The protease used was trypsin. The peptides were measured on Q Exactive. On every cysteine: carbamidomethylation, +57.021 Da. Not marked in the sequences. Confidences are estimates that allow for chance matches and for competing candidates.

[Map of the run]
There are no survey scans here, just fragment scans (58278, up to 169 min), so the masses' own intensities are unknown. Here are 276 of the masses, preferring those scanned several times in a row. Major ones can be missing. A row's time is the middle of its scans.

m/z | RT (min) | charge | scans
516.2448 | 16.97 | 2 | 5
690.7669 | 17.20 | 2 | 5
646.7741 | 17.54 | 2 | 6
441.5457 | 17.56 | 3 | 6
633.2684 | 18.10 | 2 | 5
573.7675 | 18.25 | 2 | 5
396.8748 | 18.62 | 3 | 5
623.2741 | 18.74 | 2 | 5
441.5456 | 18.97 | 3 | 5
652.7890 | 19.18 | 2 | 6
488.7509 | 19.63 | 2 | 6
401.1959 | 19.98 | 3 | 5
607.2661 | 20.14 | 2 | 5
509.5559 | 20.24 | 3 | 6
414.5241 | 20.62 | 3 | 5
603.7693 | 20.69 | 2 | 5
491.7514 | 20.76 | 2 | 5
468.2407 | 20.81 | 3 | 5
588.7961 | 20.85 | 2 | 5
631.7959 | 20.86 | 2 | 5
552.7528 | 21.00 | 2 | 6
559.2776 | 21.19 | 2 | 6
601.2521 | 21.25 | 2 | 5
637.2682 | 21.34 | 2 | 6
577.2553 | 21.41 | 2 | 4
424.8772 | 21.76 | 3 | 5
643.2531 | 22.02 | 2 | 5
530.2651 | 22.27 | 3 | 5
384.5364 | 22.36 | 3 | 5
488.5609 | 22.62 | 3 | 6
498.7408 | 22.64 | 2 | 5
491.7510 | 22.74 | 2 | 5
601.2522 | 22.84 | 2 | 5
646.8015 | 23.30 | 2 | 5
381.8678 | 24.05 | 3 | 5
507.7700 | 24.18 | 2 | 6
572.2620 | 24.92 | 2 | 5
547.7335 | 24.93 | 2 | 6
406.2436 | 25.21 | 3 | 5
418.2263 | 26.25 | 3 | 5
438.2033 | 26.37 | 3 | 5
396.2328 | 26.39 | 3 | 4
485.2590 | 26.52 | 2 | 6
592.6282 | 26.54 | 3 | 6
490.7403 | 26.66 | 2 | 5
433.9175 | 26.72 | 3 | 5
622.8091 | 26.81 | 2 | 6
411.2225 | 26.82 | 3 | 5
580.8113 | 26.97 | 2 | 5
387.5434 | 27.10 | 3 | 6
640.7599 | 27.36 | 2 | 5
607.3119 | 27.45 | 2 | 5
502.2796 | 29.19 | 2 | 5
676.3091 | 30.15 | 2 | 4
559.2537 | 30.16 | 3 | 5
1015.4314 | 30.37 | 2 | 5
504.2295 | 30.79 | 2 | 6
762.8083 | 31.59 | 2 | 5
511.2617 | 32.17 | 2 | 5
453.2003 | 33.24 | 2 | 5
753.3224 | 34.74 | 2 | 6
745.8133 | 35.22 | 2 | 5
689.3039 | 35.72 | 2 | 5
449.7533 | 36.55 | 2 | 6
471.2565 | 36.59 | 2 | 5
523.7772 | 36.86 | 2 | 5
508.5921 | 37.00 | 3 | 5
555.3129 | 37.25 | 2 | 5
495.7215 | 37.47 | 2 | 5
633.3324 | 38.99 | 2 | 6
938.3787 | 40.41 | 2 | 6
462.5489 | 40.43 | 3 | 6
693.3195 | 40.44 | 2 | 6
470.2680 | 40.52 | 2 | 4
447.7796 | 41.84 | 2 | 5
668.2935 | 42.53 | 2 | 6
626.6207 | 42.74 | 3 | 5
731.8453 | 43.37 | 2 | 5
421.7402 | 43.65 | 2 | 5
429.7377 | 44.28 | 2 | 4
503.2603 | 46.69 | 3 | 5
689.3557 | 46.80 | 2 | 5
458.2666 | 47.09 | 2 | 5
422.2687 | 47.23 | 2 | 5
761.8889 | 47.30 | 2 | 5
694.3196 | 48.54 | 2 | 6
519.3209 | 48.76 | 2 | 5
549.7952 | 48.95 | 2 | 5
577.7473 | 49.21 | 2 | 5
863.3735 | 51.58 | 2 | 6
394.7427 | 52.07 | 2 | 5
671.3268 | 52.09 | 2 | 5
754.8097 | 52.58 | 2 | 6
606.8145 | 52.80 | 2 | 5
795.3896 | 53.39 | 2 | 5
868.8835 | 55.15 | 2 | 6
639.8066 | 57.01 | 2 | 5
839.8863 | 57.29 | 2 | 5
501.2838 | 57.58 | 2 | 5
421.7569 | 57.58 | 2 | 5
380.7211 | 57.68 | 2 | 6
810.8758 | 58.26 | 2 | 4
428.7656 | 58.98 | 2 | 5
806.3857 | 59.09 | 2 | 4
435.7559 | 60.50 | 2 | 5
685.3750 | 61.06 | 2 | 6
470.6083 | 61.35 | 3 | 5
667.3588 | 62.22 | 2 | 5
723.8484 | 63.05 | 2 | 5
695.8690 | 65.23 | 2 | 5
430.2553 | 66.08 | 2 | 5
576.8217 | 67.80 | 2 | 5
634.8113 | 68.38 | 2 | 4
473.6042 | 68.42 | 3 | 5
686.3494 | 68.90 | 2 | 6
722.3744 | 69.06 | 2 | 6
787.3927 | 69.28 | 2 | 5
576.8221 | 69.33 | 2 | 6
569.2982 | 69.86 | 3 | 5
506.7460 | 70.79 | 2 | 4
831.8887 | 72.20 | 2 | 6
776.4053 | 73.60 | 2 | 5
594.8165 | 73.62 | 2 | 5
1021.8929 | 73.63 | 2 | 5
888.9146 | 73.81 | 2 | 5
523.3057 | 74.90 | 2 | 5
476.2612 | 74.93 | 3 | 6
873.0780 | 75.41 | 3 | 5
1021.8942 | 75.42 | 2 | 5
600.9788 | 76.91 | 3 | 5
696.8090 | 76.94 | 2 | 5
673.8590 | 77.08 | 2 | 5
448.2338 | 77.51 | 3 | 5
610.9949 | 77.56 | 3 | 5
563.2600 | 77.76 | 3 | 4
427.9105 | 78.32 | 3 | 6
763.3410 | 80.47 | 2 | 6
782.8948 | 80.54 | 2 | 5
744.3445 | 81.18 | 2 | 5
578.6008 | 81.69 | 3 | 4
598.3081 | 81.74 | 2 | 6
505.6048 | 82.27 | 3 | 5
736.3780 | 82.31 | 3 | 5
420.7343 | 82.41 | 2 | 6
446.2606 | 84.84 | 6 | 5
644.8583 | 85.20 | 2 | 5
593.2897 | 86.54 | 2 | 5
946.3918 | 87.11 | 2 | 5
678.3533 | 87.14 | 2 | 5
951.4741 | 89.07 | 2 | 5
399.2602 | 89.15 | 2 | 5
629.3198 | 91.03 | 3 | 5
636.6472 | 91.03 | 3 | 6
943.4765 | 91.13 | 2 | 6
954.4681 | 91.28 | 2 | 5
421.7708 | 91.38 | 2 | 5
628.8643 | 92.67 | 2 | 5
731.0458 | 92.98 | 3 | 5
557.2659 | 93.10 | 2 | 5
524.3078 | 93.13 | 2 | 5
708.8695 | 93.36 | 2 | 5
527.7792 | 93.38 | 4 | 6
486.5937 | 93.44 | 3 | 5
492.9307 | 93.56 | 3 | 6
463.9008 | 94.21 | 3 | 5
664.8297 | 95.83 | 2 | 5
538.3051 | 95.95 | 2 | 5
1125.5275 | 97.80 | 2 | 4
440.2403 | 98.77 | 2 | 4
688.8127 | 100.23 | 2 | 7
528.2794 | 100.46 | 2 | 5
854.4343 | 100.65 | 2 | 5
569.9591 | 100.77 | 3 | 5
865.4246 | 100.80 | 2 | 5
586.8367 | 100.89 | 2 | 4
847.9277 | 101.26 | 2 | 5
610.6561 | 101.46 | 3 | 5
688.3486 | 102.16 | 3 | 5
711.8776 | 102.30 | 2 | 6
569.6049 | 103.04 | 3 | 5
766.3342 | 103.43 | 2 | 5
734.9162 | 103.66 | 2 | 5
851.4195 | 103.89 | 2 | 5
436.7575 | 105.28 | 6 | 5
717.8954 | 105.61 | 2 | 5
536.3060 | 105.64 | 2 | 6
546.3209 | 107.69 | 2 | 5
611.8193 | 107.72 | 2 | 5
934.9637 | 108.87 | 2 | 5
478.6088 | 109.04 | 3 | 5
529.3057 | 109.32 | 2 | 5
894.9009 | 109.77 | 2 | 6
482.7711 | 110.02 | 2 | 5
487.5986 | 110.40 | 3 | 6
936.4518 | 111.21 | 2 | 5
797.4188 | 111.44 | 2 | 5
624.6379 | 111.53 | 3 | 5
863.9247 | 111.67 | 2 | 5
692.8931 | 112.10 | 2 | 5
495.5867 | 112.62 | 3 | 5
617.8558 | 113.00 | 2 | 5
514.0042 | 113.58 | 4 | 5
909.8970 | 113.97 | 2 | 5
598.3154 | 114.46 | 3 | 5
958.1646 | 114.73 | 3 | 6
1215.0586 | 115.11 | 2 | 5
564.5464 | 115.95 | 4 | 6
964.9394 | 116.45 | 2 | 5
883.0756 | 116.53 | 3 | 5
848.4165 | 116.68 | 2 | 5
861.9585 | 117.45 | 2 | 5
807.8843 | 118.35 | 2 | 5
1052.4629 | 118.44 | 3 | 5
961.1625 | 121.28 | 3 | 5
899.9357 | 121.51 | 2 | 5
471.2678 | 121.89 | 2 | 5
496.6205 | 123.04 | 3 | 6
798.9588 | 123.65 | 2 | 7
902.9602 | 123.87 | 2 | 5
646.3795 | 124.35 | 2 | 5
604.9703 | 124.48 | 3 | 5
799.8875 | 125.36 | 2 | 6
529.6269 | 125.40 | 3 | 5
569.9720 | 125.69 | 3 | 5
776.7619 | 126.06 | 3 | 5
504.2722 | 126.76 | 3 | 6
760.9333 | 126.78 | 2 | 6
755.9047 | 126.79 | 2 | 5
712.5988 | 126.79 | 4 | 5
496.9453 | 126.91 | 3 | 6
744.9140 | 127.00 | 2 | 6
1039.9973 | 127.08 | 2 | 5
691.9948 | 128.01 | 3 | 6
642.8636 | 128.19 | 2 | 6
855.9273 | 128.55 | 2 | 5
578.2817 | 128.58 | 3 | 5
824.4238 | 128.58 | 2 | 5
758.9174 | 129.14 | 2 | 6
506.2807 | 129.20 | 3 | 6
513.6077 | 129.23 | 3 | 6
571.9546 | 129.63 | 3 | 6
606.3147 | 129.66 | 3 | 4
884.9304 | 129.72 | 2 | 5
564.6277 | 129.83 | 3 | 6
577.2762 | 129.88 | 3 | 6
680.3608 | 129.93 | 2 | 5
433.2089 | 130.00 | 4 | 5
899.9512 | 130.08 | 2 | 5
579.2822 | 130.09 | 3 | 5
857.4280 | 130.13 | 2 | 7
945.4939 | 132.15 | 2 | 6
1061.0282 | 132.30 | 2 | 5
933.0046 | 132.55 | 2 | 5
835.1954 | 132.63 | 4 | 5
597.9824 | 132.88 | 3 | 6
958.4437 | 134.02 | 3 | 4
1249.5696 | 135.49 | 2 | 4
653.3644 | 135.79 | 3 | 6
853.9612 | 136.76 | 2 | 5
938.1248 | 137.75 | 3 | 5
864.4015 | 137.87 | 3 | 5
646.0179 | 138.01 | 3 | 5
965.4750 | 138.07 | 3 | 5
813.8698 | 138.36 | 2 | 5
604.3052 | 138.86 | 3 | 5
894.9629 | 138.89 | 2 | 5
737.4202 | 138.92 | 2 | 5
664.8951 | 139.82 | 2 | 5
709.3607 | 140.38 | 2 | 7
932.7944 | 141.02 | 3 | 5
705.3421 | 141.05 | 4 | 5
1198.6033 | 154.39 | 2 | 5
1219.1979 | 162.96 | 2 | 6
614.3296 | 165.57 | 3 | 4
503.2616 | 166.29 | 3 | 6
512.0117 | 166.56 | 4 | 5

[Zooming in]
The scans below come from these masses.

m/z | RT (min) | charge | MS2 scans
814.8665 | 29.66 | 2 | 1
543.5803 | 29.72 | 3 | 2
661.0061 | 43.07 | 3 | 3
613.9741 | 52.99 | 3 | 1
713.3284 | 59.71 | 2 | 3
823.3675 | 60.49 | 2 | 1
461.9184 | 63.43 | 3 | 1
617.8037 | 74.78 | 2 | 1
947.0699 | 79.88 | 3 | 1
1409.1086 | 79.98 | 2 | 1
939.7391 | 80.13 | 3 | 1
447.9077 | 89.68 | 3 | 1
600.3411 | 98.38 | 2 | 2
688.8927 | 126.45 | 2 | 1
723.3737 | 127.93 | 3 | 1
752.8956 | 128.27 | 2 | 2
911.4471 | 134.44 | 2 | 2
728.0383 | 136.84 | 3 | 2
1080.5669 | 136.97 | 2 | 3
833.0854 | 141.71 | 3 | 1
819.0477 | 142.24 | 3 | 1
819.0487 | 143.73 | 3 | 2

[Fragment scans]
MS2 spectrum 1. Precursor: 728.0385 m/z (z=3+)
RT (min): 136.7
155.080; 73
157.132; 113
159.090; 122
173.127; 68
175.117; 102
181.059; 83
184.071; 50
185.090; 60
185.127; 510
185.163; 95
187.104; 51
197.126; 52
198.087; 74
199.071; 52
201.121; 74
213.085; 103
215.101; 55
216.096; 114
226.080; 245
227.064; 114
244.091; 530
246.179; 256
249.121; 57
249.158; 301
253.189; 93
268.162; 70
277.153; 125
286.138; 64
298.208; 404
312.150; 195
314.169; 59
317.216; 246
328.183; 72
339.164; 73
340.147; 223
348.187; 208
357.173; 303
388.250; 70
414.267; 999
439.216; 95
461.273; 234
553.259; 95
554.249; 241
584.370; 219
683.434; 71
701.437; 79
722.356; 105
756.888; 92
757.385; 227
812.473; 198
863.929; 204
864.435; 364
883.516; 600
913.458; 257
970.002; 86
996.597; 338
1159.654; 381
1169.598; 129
Peak assignments: 246.18 = y2 +VK | 317.22 = y3 +A | 388.25 = y4 +A | 701.44 = y7 +TLV | 1169.60 = y11 | 756.89 = y15^2+ | 863.93 = y17^2+ +DV | 913.46 = y18^2+ +V | 970.00 = y19^2+ +I | 244.09 = b2 +QD | 357.17 = b3 +I | 683.43 = y7-18 | 226.08 = b2-18 | 227.06 = b2-17 | 339.16 = b3-18 | 340.15 = b3-17 | 439.22 = b4-17 | 553.26 = b5-18 | 554.25 = b5-17 | 216.10 = a2 | 722.36 = prec-17^3+ | 286.14 = int DVA | 314.17 = int VDV | 328.18 = int DIV | 864.44 = y17^2+ isotope
Assignment: QDIVDVAASNPDFSTLVAAVK with a sodium ion in place of a proton (+21.982 Da); the site is not settled [low, 40%]

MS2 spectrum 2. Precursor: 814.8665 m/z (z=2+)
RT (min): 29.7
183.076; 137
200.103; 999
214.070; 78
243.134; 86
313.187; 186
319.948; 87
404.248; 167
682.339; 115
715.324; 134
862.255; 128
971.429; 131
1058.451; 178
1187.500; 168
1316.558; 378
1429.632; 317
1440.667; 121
Peak assignments: 404.25 = y3 +KEK | 682.34 = y5 +YD | 971.43 = y8 +SSD | 1058.45 = y9 +S | 1187.50 = y10 +E | 1316.56 = y11 +E | 1429.63 = y12 +I | 715.32 = y12^2+ | 200.10 = b2 +AQ | 313.19 = b3 +I | 183.08 = b2-17 | 243.13 = int IE
Assignment: AQIEESSSDYDKEK [high, 99%]

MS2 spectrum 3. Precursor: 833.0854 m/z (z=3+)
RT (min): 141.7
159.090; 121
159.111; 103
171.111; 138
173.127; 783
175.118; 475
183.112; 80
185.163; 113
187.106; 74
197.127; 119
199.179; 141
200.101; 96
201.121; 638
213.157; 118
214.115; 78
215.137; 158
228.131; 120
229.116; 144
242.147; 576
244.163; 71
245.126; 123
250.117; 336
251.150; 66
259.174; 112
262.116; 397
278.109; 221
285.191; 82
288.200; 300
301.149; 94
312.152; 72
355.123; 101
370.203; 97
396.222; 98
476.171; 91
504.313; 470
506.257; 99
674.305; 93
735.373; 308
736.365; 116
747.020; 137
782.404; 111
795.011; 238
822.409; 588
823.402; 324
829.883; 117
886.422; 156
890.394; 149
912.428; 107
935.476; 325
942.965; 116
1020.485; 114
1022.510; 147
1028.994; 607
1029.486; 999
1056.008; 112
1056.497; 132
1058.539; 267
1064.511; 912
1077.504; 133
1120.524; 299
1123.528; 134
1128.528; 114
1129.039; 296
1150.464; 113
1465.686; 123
Peak assignments: 175.12 = y1 +R | 288.20 = y2 +L | 735.37 = y6 | 822.41 = y7 +S | 935.48 = y8 +L | 1022.51 = y9 +S | 829.88 = y15^2+ | 886.42 = y16^2+ +I | 942.97 = y17^2+ +I | 1028.99 = y19^2+ +GD | 1064.51 = y20^2+ +A | 1128.53 = y21^2+ +Q | 242.15 = b3 +AGL | 370.20 = b4 +Q | 1077.50 = b11 | 1020.49 = y19-17^2+ | 1056.01 = y20-17^2+ | 1129.04 = y21^2+ isotope
Assignment: AGLQAGDIISEINGNSLSGFNELR with a sodium ion in place of a proton (+21.982 Da) (unlocalised) [fairly high, 90%]

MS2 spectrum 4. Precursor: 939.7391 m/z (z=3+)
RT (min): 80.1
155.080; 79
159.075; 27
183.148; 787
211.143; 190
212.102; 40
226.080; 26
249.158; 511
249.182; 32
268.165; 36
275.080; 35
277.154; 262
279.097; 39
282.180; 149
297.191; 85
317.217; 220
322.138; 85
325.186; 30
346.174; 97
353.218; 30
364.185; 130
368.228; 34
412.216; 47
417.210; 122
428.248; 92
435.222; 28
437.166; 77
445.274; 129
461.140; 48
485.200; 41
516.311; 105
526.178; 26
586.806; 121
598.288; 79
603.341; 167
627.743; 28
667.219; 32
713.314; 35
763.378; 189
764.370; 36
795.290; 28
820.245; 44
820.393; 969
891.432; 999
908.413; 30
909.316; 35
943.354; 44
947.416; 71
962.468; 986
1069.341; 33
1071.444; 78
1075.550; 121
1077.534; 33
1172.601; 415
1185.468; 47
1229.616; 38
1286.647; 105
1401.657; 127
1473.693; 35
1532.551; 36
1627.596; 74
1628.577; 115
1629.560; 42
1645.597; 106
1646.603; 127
Peak assignments: 317.22 = y3 +GLK | 445.27 = y4 +Q | 516.31 = y5 +A | 603.34 = y6 +S | 763.38 = y7 +C | 820.39 = y8 +G | 891.43 = y9 +A | 962.47 = y10 +A | 1075.55 = y11 +I | 1172.60 = y12 +P | 586.81 = y12^2+ | 1229.62 = y13 +G | 1286.65 = y14 +G | 1401.66 = y15 +D | 277.15 = b2 +YI | 364.19 = b3 +S | 435.22 = b4 +A | 598.29 = b5 +Y | 713.31 = b6 +D | 943.35 = b8 +DD | 1185.47 = b10 +QN | 1645.60 = b15 | 428.25 = y4-17 | 346.17 = b3-18 | 417.21 = b4-18 | 1627.60 = b15-18 | 1628.58 = b15-17 | 249.16 = a2 | 155.08 = int GP | 159.08 = int SA | 183.15 = int PI-28 | 211.14 = int PI | 212.10 = int GGP | 268.17 = int GPI | 275.08 = int NC | 279.10 = int YD | 282.18 = int PIA | 322.14 = int SAY | 325.19 = int GGPI | 353.22 = int PIAA | 437.17 = int SAYD | 461.14 = int NCAD | 1646.60 = b15 isotope
Assignment: YISAYDDDQNCADGGPIAAGCSAQGLK [high, 99%]

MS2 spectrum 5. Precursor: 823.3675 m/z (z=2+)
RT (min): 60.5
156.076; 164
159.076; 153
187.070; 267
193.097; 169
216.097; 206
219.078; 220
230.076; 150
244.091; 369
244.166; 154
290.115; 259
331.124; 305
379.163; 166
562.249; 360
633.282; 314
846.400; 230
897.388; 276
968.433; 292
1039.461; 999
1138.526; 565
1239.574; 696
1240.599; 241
Peak assignments: 562.25 = y5 | 633.28 = y6 +A | 897.39 = y8 +TY | 968.43 = y9 +A | 1039.46 = y10 +A | 1138.53 = y11 +V | 1239.57 = y12 +T | 187.07 = b2 +DA | 244.09 = b3 +G | 159.08 = a2 | 216.10 = a3 | 230.08 = int ND
Assignment: DAGYTVAATYAGNDEK [high, 99%]

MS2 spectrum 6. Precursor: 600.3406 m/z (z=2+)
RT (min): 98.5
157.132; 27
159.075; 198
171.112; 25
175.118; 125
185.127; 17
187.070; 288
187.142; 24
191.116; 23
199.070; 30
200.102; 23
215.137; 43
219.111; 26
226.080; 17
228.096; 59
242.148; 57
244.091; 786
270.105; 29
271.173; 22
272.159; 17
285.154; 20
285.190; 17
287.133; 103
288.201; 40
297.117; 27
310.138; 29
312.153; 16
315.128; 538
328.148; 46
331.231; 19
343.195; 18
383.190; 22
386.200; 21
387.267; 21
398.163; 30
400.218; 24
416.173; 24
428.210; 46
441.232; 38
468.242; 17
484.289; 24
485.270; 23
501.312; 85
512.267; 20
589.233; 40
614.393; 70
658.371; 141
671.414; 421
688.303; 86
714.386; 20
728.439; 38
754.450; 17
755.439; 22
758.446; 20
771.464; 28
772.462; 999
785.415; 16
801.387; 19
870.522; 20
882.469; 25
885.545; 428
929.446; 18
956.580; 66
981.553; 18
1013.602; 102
Peak assignments: 175.12 = y1 +R | 288.20 = y2 +L | 387.27 = y3 +V | 501.31 = y4 +N | 614.39 = y5 +L | 671.41 = y6 +G | 772.46 = y7 +T | 885.55 = y8 +I | 956.58 = y9 +A | 1013.60 = y10 +G | 187.07 = b2 +DA | 244.09 = b3 +G | 315.13 = b4 +A | 428.21 = b5 +I | 271.17 = y2-17 | 484.29 = y4-17 | 754.45 = y7-18 | 755.44 = y7-17 | 226.08 = b3-18 | 297.12 = b4-18 | 159.08 = a2 | 287.13 = a4 | 400.22 = a5 | 157.13 = int AI-28 | 171.11 = int GL | 185.13 = int AI | 187.14 = int IT-28 | 200.10 = int AGA | 215.14 = int IT | 242.15 = int GAI | 272.16 = int ITG | 285.15 = int GLN | 343.20 = int GAIT | 386.20 = int TGLN
Assignment: DAGAITGLNVLR [high, 99%]

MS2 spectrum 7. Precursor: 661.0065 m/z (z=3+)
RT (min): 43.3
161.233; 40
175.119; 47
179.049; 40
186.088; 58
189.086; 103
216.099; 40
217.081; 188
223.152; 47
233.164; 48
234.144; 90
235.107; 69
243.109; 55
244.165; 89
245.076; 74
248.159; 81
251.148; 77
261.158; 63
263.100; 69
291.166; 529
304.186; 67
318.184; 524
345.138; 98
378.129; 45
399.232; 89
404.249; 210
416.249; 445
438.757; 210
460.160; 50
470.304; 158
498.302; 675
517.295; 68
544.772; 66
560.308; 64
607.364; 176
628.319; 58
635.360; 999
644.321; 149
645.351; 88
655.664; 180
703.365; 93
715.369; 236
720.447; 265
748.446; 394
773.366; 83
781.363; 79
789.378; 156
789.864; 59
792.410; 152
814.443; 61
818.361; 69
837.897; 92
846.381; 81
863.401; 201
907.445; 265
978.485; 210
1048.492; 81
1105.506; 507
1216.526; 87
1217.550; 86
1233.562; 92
Peak assignments: 234.14 = y2 +SK | 291.17 = y3 +G | 404.25 = y4 +I | 703.37 = y7 +GNQ | 863.40 = y8 +C | 1048.49 = y10 +GQ | 1105.51 = y11 +G | 1233.56 = y12 +Q | 399.23 = b3 +REI | 748.45 = b6 +LHV | 438.76 = b7^2+ +Q | 789.38 = b14^2+ | 846.38 = y8-17 | 1216.53 = y12-17 | 720.45 = a6 | 243.11 = int QGG | 460.16 = int QCGN
Assignment: REILHVQGGQCGNQIGSK [low, 50%] / REIVHVQAGQCGNQIGSK [low, 40%]
Another sequence also explains some of the peaks.

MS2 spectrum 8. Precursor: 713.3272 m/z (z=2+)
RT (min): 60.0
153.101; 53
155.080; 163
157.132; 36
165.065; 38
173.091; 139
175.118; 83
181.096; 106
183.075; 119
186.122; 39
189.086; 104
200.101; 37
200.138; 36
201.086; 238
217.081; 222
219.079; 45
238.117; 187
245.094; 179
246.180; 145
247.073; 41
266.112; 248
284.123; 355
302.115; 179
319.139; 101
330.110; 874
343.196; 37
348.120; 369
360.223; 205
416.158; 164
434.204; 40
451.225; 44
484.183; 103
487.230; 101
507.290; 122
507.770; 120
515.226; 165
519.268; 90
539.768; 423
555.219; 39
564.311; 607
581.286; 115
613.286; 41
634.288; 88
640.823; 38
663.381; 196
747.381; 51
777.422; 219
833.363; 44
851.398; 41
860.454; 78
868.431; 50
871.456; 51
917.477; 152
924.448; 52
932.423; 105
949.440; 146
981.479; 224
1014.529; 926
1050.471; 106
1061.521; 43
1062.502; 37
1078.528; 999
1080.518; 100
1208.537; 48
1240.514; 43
Peak assignments: 175.12 = y1 +R | 519.27 = y5 | 634.29 = y6 +D | 747.38 = y7 +I | 949.44 = y9 +SD | 1050.47 = y10 +T | 1208.54 = y12 +AS | 217.08 = b2 +SE | 932.42 = y9-17 | 189.09 = a2
Assignment: SEASTSDIDAAMAR with an M+1 precursor [low, 60%]

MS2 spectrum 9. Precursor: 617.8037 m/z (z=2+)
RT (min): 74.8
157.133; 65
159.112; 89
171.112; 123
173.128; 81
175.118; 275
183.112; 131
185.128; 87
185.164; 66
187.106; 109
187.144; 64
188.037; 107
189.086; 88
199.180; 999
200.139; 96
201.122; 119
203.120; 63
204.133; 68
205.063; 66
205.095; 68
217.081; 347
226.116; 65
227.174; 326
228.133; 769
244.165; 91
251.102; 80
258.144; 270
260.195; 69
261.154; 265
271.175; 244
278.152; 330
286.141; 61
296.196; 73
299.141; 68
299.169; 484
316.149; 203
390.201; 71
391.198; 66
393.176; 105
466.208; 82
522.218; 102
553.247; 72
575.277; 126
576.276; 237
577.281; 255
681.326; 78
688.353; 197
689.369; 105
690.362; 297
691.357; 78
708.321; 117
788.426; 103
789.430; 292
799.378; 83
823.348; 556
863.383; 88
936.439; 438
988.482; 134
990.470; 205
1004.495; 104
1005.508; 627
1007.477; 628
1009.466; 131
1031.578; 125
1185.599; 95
Peak assignments: 278.15 = y2 +MK | 393.18 = y3 +D | 522.22 = y4 +E | 708.32 = y6 +SV | 823.35 = y7 +D | 936.44 = y8 +I | 1007.48 = y9 +A | 228.13 = b3 +AGV | 299.17 = b4 +A | 200.14 = a3 | 271.18 = a4 | 316.15 = int IDS
Assignment: AGVAIDSVEDMK [fairly high, 95%]

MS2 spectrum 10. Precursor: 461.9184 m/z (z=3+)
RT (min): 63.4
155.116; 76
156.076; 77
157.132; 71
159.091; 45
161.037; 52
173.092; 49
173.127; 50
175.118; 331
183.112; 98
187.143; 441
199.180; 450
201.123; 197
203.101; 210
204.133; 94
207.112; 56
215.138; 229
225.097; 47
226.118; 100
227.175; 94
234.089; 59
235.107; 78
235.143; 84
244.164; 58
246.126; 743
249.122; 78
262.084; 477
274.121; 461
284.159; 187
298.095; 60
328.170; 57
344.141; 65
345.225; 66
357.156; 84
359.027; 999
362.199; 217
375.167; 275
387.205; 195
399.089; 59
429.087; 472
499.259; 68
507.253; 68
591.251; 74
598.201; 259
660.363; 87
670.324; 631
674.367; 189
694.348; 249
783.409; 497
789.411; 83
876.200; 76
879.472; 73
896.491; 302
Peak assignments: 204.13 = y2 +GK | 362.20 = y4 +SA | 499.26 = y5 +H | 670.32 = y7 +GN | 783.41 = y8 +I | 896.49 = y9 +L | 215.14 = b2 +IT | 375.17 = b3 +C | 173.09 = y4-17^2+ | 357.16 = b3-18 | 187.14 = a2 | 387.21 = int CLL
Assignment: ITCLLIGNHSAGK [high, 99%]

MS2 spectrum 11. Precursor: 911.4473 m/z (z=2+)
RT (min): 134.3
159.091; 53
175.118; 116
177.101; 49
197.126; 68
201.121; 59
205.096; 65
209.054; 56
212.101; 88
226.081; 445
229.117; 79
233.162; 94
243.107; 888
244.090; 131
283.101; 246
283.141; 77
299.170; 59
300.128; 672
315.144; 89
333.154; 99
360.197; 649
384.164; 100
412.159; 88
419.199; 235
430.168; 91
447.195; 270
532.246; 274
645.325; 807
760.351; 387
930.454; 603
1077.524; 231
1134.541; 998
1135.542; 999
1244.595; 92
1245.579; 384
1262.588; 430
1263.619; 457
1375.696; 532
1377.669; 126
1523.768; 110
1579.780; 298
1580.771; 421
Peak assignments: 175.12 = y1 +R | 360.20 = y3 +AN | 532.25 = y5 +GD | 645.33 = y6 +L | 760.35 = y7 +D | 930.45 = y9 +GI | 1077.52 = y10 +F | 1134.54 = y11 +G | 1262.59 = y12 +Q | 1375.70 = y13 +L | 1579.78 = y15 +GF | 243.11 = b2 +NQ | 300.13 = b3 +G | 447.20 = b4 +F | 1244.60 = y12-18 | 1245.58 = y12-17 | 226.08 = b2-17 | 283.10 = b3-17 | 430.17 = b4-17 | 419.20 = a4 | 177.10 = int GF-28 | 201.12 = int ID-28 | 205.10 = int GF | 229.12 = int ID | 244.09 = int GDA | 299.17 = int LQG | 333.15 = int QGF | 1135.54 = y11 isotope | 1580.77 = y15 isotope
Assignment: NQGFLQGFGIDLGDANR [high, 99%]

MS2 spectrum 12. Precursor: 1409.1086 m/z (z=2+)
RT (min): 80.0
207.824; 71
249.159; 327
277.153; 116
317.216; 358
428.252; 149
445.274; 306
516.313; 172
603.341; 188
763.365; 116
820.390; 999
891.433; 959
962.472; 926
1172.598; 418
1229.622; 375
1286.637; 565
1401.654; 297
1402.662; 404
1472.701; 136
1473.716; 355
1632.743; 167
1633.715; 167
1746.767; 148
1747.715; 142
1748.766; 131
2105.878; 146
Same neutral mass as scan 4, at another charge and at about the same time. The peaks in common include scan 4's y7, y8, y9, y10, y12, y13, y14 and y15.
Peak assignments: 317.22 = y3 +GLK | 445.27 = y4 +Q | 516.31 = y5 +A | 603.34 = y6 +S | 763.37 = y7 +C | 820.39 = y8 +G | 891.43 = y9 +A | 962.47 = y10 +A | 1172.60 = y12 +PI | 1229.62 = y13 +G | 1286.64 = y14 +G | 1401.65 = y15 +D | 1472.70 = y16 +A | 1632.74 = y17 +C | 1746.77 = y18 +N | 277.15 = b2 +YI | 428.25 = y4-17 | 249.16 = a2 | 1402.66 = y15 isotope
Assignment: YISAYDDDQNCADGGPIAAGCSAQGLK [high, 99%]

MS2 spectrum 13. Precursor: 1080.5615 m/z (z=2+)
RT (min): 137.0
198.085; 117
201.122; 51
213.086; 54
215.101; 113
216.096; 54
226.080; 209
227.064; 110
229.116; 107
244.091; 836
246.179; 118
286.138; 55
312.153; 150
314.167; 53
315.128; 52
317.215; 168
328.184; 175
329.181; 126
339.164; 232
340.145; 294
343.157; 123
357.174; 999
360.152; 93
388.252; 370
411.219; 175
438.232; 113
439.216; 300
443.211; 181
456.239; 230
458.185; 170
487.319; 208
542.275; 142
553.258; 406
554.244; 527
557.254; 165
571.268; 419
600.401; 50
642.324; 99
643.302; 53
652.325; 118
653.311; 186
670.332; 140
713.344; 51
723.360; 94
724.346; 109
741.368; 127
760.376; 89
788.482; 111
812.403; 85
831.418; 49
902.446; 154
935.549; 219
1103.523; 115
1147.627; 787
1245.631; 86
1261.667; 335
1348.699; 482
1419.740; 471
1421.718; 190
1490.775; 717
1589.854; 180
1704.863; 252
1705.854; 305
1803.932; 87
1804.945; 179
Peak assignments: 246.18 = y2 +VK | 317.22 = y3 +A | 388.25 = y4 +A | 487.32 = y5 +V | 600.40 = y6 +L | 788.48 = y8 +ST | 935.55 = y9 +F | 1147.63 = y11 +PD | 1261.67 = y12 +N | 1348.70 = y13 +S | 1419.74 = y14 +A | 1490.78 = y15 +A | 1704.86 = y17 +DV | 1803.93 = y18 +V | 244.09 = b2 +QD | 357.17 = b3 +I | 456.24 = b4 +V | 571.27 = b5 +D | 670.33 = b6 +V | 741.37 = b7 +A | 812.40 = b8 +A | 226.08 = b2-18 | 227.06 = b2-17 | 339.16 = b3-18 | 340.15 = b3-17 | 438.23 = b4-18 | 439.22 = b4-17 | 553.26 = b5-18 | 554.24 = b5-17 | 652.33 = b6-18 | 653.31 = b6-17 | 723.36 = b7-18 | 724.35 = b7-17 | 216.10 = a2 | 329.18 = a3 | 201.12 = int DI-28 | 213.09 = int PD | 215.10 = int VD | 229.12 = int DI | 286.14 = int DVA | 314.17 = int VDV | 328.18 = int DIV | 360.15 = int PDF | 443.21 = int DIVD | 1705.85 = y17 isotope | 1804.95 = y18 isotope
Assignment: QDIVDVAASNPDFSTLVAAVK [high, 99%]

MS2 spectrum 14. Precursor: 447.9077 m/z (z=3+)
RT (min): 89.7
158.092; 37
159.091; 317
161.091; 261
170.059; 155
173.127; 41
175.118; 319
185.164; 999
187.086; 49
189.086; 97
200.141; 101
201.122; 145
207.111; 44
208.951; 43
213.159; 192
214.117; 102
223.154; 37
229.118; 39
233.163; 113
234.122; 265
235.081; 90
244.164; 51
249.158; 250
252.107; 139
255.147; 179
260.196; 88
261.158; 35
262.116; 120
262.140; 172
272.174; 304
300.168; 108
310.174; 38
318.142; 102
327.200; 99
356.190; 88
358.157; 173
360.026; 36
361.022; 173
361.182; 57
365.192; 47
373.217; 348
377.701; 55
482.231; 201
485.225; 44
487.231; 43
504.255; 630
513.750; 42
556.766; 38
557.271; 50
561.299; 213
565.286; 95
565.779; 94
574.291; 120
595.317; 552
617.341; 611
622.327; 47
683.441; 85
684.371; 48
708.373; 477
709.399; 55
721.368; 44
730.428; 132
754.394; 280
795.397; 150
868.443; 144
Peak assignments: 175.12 = y1 +R | 373.22 = y3 +PT | 504.26 = y4 +M | 617.34 = y5 +L | 754.39 = y6 +H | 377.70 = y6^2+ | 868.44 = y7 +N | 565.29 = y9^2+ +NF | 213.16 = b2 +LV | 327.20 = b3 +N | 158.09 = y1-17 | 356.19 = y3-17 | 487.23 = y4-17 | 300.17 = y5-18^2+ | 556.77 = y9-17^2+ | 310.17 = b3-17 | 185.16 = a2 | 214.12 = int VN | 234.12 = int NF-28 | 252.11 = int NH | 262.12 = int NF | 361.18 = int VNF | 365.19 = int NHL | 557.27 = y9-17^2+ isotope
Assignment: LVNFNHLMPTR [high, 99%]

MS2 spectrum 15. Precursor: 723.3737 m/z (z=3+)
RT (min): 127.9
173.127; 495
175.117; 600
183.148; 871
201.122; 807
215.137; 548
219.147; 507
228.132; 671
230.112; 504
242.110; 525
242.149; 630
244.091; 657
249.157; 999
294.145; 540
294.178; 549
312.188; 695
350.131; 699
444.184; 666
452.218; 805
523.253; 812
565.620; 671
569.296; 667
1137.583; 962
Peak assignments: no assignments
Assignment: none found

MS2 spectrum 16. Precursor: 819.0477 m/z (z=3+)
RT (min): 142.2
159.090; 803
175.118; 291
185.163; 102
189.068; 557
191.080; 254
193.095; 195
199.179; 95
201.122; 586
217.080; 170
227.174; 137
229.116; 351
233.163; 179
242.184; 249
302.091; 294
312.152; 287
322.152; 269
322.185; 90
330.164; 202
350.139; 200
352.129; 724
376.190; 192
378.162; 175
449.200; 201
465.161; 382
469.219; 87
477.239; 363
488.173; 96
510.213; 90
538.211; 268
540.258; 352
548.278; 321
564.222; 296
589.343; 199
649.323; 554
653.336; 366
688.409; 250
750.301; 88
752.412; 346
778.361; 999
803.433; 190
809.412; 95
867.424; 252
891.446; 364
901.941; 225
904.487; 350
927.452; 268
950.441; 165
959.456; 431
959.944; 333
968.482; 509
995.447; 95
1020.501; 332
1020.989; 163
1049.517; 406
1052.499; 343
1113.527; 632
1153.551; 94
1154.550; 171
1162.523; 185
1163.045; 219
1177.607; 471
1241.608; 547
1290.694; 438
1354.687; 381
Peak assignments: 175.12 = y1 +R | 322.19 = y2 +F | 469.22 = y3 +M[Oxidation] | 540.26 = y4 +A | 653.34 = y5 +L | 752.41 = y6 +V | 867.42 = y7 +D | 968.48 = y8 +T | 901.94 = y15^2+ | 959.46 = y16^2+ +D | 1052.50 = y17^2+ +W | 1162.52 = y19^2+ +GY | 189.07 = b2 +MG | 352.13 = b3 +Y | 538.21 = b4 +W | 589.34 = y5-64 | 688.41 = y6-64 | 803.43 = y7-64 | 904.49 = y8-64 | 950.44 = y16-18^2+ | 510.21 = a4 | 465.16 = int DADY | 488.17 = int WDAD | 159.09 = W immonium
Assignment: MGYWDADYQ[Deamidated]IKDTDVLAM[Oxidation]FR [low, 50%] / MGYWDADYQIKDTDVLAM[Oxidation]FR with an M+1 precursor [low, 40%]
The extra dalton could be deamidation or an isotope peak.

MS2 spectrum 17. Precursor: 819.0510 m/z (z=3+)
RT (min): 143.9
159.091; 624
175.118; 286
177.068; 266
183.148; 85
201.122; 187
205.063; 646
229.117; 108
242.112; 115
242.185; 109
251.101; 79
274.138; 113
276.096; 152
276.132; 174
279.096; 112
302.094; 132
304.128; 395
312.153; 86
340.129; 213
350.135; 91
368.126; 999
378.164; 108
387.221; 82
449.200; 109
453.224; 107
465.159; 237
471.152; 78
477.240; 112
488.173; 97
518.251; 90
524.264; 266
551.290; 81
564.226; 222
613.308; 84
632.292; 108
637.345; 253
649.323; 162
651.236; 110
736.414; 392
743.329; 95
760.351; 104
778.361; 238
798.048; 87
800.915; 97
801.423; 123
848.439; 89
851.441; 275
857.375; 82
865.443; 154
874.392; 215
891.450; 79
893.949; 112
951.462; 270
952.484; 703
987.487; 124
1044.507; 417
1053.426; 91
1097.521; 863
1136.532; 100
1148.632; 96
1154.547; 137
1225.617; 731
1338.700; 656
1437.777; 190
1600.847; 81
Peak assignments: 175.12 = y1 +R | 453.22 = y3 +MF | 524.26 = y4 +A | 637.35 = y5 +L | 736.41 = y6 +V | 851.44 = y7 +D | 952.48 = y8 +T | 205.06 = b2 +M[Oxidation]G | 368.13 = b3 +Y | 304.13 = b3-64 | 177.07 = a2 | 340.13 = a3 | 350.14 = int ADY | 465.16 = int DADY | 488.17 = int WDAD | 159.09 = W immonium
Assignment: M[Oxidation]GYWDADYQIKDTDVLAMFR with an M+1 precursor [medium, 70%] / M[Oxidation]GYWDADYQ[Deamidated]IKDTDVLAMFR [very low, 20%]
The extra dalton could be deamidation or an isotope peak.

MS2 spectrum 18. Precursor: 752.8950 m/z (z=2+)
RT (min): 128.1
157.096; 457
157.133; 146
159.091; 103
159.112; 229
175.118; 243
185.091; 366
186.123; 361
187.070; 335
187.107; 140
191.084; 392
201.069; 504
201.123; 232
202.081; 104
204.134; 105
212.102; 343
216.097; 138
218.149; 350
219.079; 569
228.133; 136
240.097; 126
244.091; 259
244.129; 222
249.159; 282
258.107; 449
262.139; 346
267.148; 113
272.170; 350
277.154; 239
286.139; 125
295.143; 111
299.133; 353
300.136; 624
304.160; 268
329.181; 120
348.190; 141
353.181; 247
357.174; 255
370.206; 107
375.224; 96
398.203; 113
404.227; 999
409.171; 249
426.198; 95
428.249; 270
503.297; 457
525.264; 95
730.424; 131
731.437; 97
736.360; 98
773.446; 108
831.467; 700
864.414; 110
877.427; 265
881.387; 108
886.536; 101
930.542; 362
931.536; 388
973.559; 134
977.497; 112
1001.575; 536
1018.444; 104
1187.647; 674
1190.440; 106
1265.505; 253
Peak assignments: 218.15 = y2 +AK | 404.23 = y3 +W | 503.30 = y4 +V | 730.42 = y6 +NL | 831.47 = y7 +T | 930.54 = y8 +V | 1187.65 = y11 +AEG | 219.08 = b2 +MS | 201.12 = y2-17 | 201.07 = b2-18 | 300.14 = b3-18 | 191.08 = a2 | 240.10 = int AEG-18 | 258.11 = int AEG | 286.14 = int EGV | 329.18 = int TNL | 357.17 = int VAEG | 428.25 = int VTNL | 159.09 = W immonium
Assignment: MSVAEGVTNLVWAK [high, 99%]

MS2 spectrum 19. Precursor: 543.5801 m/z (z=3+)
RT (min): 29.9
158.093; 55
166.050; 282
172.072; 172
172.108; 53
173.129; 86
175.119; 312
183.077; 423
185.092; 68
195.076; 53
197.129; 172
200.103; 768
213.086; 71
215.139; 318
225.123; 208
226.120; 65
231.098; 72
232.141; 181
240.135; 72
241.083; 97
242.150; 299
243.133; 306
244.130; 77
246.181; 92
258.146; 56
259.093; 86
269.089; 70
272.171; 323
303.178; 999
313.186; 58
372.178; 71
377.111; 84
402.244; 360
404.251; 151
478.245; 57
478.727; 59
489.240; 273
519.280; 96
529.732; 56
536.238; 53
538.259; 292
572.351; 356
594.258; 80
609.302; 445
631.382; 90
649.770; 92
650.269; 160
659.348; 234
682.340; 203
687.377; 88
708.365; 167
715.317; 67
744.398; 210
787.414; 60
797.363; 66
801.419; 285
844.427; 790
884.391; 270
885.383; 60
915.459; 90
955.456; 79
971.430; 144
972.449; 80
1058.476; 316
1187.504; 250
The same neutral mass as scan 2, at another charge and at about the same time. Shared peaks include that scan's b2, b3, y3, y5, y8, y10 and y12^2+.
Peak assignments: 404.25 = y3 +KEK | 519.28 = y4 +D | 682.34 = y5 +Y | 797.36 = y6 +D | 884.39 = y7 +S | 971.43 = y8 +S | 1058.48 = y9 +S | 529.73 = y9^2+ | 1187.50 = y10 +E | 594.26 = y10^2+ | 715.32 = y12^2+ +IE | 200.10 = b2 +AQ | 313.19 = b3 +I | 258.15 = y2-18 | 649.77 = y11-18^2+ | 650.27 = y11-17^2+ | 183.08 = b2-17 | 172.11 = a2 | 372.18 = int IEE | 536.24 = int YDKE
Assignment: AQIEESSSDYDKEK [high, 99%]

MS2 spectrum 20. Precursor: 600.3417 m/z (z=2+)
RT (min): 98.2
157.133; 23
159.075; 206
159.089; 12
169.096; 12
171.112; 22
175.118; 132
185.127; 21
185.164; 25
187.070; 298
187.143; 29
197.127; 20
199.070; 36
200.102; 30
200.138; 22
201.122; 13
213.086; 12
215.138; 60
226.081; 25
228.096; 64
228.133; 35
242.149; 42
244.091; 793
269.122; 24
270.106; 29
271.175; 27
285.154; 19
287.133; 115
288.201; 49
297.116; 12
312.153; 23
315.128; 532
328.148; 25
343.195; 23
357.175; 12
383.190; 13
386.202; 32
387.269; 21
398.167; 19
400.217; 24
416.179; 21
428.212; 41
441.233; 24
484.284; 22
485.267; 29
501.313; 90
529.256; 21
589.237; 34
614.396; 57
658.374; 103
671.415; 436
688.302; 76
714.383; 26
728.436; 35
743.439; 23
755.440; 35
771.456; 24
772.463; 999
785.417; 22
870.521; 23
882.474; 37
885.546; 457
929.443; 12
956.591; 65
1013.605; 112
The same precursor as scan 6 and at about the same time. The peaks in common include scan 6's y3, y4, y5, y6, y7, y8, y9 and y10.
Peak assignments: 175.12 = y1 +R | 288.20 = y2 +L | 387.27 = y3 +V | 501.31 = y4 +N | 614.40 = y5 +L | 671.42 = y6 +G | 772.46 = y7 +T | 885.55 = y8 +I | 956.59 = y9 +A | 1013.61 = y10 +G | 187.07 = b2 +DA | 244.09 = b3 +G | 315.13 = b4 +A | 428.21 = b5 +I | 529.26 = b6 +T | 271.18 = y2-17 | 484.28 = y4-17 | 755.44 = y7-17 | 226.08 = b3-18 | 297.12 = b4-18 | 159.08 = a2 | 287.13 = a4 | 400.22 = a5 | 157.13 = int AI-28 | 171.11 = int GL | 185.13 = int AI | 187.14 = int IT-28 | 197.13 = int IT-18 | 200.10 = int AGA | 200.14 = int LN-28 | 215.14 = int IT | 228.13 = int LN | 242.15 = int GAI | 285.15 = int GLN | 343.20 = int GAIT | 386.20 = int TGLN
Assignment: DAGAITGLNVLR [high, 99%]

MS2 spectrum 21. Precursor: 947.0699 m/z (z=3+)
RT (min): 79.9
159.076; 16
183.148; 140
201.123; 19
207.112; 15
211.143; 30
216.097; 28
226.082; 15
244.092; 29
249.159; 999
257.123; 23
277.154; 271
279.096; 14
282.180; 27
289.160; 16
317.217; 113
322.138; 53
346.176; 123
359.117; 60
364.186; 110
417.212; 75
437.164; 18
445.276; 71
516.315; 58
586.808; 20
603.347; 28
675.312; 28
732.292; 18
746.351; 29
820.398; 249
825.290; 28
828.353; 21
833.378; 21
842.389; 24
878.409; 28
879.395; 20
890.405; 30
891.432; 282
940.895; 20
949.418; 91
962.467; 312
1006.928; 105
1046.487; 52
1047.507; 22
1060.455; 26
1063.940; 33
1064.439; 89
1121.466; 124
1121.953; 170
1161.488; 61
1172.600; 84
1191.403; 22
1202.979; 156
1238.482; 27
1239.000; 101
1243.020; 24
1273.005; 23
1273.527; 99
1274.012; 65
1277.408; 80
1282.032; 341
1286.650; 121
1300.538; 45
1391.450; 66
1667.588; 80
Compared with scan 12, the neutral mass is about 21.99 Da heavier. The peaks in common include scan 12's y4, y5, y6, y8, y9, y10, y12 and y14.
Peak assignments: 317.22 = y3 +GLK | 445.28 = y4 +Q | 516.32 = y5 +A | 603.35 = y6 +S | 820.40 = y8 +GC | 891.43 = y9 +A | 962.47 = y10 +A | 1172.60 = y12 +PI | 586.81 = y12^2+ | 1286.65 = y14 +GG | 1063.94 = y21^2+ | 1121.47 = y22^2+ +D | 1202.98 = y23^2+ +Y | 1282.03 = y25^2+ +SA | 277.15 = b2 +YI | 364.19 = b3 +S | 828.35 = b7 | 1667.59 = b15 | 746.35 = y7-17 | 1273.01 = y25-18^2+ | 1273.53 = y25-17^2+ | 346.18 = b3-18 | 417.21 = b4-18 | 249.16 = a2 | 159.08 = int SA | 183.15 = int PI-28 | 201.12 = int IS | 211.14 = int PI | 244.09 = int ADG | 257.12 = int AQG | 279.10 = int YD | 282.18 = int PIA | 322.14 = int SAY | 437.16 = int SAYD
Assignment: YISAYDDDQNCADGGPIAAGCSAQGLK with a sodium ion in place of a proton (+21.982 Da); the site is not settled [fairly high, 90%]

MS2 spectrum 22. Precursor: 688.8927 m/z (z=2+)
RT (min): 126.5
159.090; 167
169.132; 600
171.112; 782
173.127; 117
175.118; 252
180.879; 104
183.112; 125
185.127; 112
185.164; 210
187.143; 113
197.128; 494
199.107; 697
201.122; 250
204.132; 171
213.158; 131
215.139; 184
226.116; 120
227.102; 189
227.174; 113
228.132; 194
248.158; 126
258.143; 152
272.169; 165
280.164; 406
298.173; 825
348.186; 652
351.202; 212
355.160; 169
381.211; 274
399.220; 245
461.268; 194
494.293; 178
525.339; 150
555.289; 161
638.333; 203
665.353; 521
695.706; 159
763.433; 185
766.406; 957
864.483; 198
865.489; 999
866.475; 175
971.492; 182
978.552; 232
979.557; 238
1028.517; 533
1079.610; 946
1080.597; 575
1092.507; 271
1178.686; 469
Peak assignments: 204.13 = y2 +GK | 348.19 = y4 +GS | 461.27 = y5 +L | 665.35 = y7 +GF | 766.41 = y8 +T | 865.49 = y9 +V | 978.55 = y10 +I | 1079.61 = y11 +T | 1178.69 = y12 +V | 199.11 = b2 +TP | 298.17 = b3 +V | 399.22 = b4 +T | 280.16 = b3-18 | 381.21 = b4-18 | 494.29 = b5-18 | 171.11 = a2 | 169.13 = int PV-28 | 173.13 = int VT-28 | 183.11 = int VT-18 | 185.16 = int IV-28 | 187.14 = int TI-28 | 197.13 = int PV | 201.12 = int VT | 213.16 = int IV | 215.14 = int TI | 258.14 = int VTG | 979.56 = y10 isotope
Assignment: TPVTIVTGFLGSGK [high, 99%]

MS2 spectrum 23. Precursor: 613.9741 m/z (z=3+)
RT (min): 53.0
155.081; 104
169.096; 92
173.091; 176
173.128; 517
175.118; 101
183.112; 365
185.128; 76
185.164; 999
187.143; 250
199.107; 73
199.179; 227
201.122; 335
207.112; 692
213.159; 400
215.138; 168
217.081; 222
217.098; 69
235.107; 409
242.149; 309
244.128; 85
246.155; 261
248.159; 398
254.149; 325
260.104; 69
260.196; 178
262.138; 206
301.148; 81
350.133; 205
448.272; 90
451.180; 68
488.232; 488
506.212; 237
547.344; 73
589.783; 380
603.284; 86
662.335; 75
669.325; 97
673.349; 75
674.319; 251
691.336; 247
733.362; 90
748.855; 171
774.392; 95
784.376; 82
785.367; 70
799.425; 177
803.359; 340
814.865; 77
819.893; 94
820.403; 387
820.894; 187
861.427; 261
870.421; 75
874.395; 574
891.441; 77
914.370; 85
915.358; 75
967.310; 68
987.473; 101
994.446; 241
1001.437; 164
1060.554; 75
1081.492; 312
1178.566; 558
Peak assignments: 248.16 = y2 +TK | 448.27 = y4 +SI | 547.34 = y5 +V | 799.43 = y7 +HD | 748.86 = y14^2+ | 784.38 = y15^2+ +A | 819.89 = y16^2+ +A | 870.42 = y17^2+ +T | 201.12 = b2 +VT | 183.11 = b2-18 | 254.15 = b3-18 | 173.13 = a2 | 244.13 = int TAA | 260.10 = int AGM | 301.15 = int TAAG
Assignment: VTAAGMGESHVHDVSITK with an M+1 precursor [fairly high, 90%]

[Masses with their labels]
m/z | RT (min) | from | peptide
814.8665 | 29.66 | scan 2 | AQIEESSSDYDKEK
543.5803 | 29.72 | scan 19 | AQIEESSSDYDKEK
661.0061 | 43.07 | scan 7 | REILHVQGGQCGNQIGSK (only a guess)
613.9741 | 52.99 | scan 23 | VTAAGMGESHVHDVSITK with an M+1 precursor
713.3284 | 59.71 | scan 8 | SEASTSDIDAAMAR with an M+1 precursor (uncertain)
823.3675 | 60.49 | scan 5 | DAGYTVAATYAGNDEK
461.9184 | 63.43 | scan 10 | ITCLLIGNHSAGK
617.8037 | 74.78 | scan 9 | AGVAIDSVEDMK
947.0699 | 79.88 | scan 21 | YISAYDDDQNCADGGPIAAGCSAQGLK and a sodium ion in place of a proton (+21.982 Da), position not fixed by the fragments
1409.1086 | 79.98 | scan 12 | YISAYDDDQNCADGGPIAAGCSAQGLK
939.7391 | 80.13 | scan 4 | YISAYDDDQNCADGGPIAAGCSAQGLK
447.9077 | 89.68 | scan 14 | LVNFNHLMPTR
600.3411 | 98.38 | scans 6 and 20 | DAGAITGLNVLR
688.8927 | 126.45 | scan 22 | TPVTIVTGFLGSGK
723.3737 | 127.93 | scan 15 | no label
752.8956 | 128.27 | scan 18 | MSVAEGVTNLVWAK
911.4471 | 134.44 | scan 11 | NQGFLQGFGIDLGDANR
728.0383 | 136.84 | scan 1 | QDIVDVAASNPDFSTLVAAVK + a sodium ion in place of a proton (+21.982 Da) (site open) (only a guess)
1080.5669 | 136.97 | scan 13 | QDIVDVAASNPDFSTLVAAVK
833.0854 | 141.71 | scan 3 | AGLQAGDIISEINGNSLSGFNELR and a sodium ion in place of a proton (+21.982 Da), position not fixed by the fragments
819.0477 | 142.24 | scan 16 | MGYWDADYQ[Deamidated]IKDTDVLAM[Oxidation]FR (uncertain)
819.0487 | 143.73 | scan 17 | M[Oxidation]GYWDADYQIKDTDVLAMFR with an M+1 precursor (uncertain)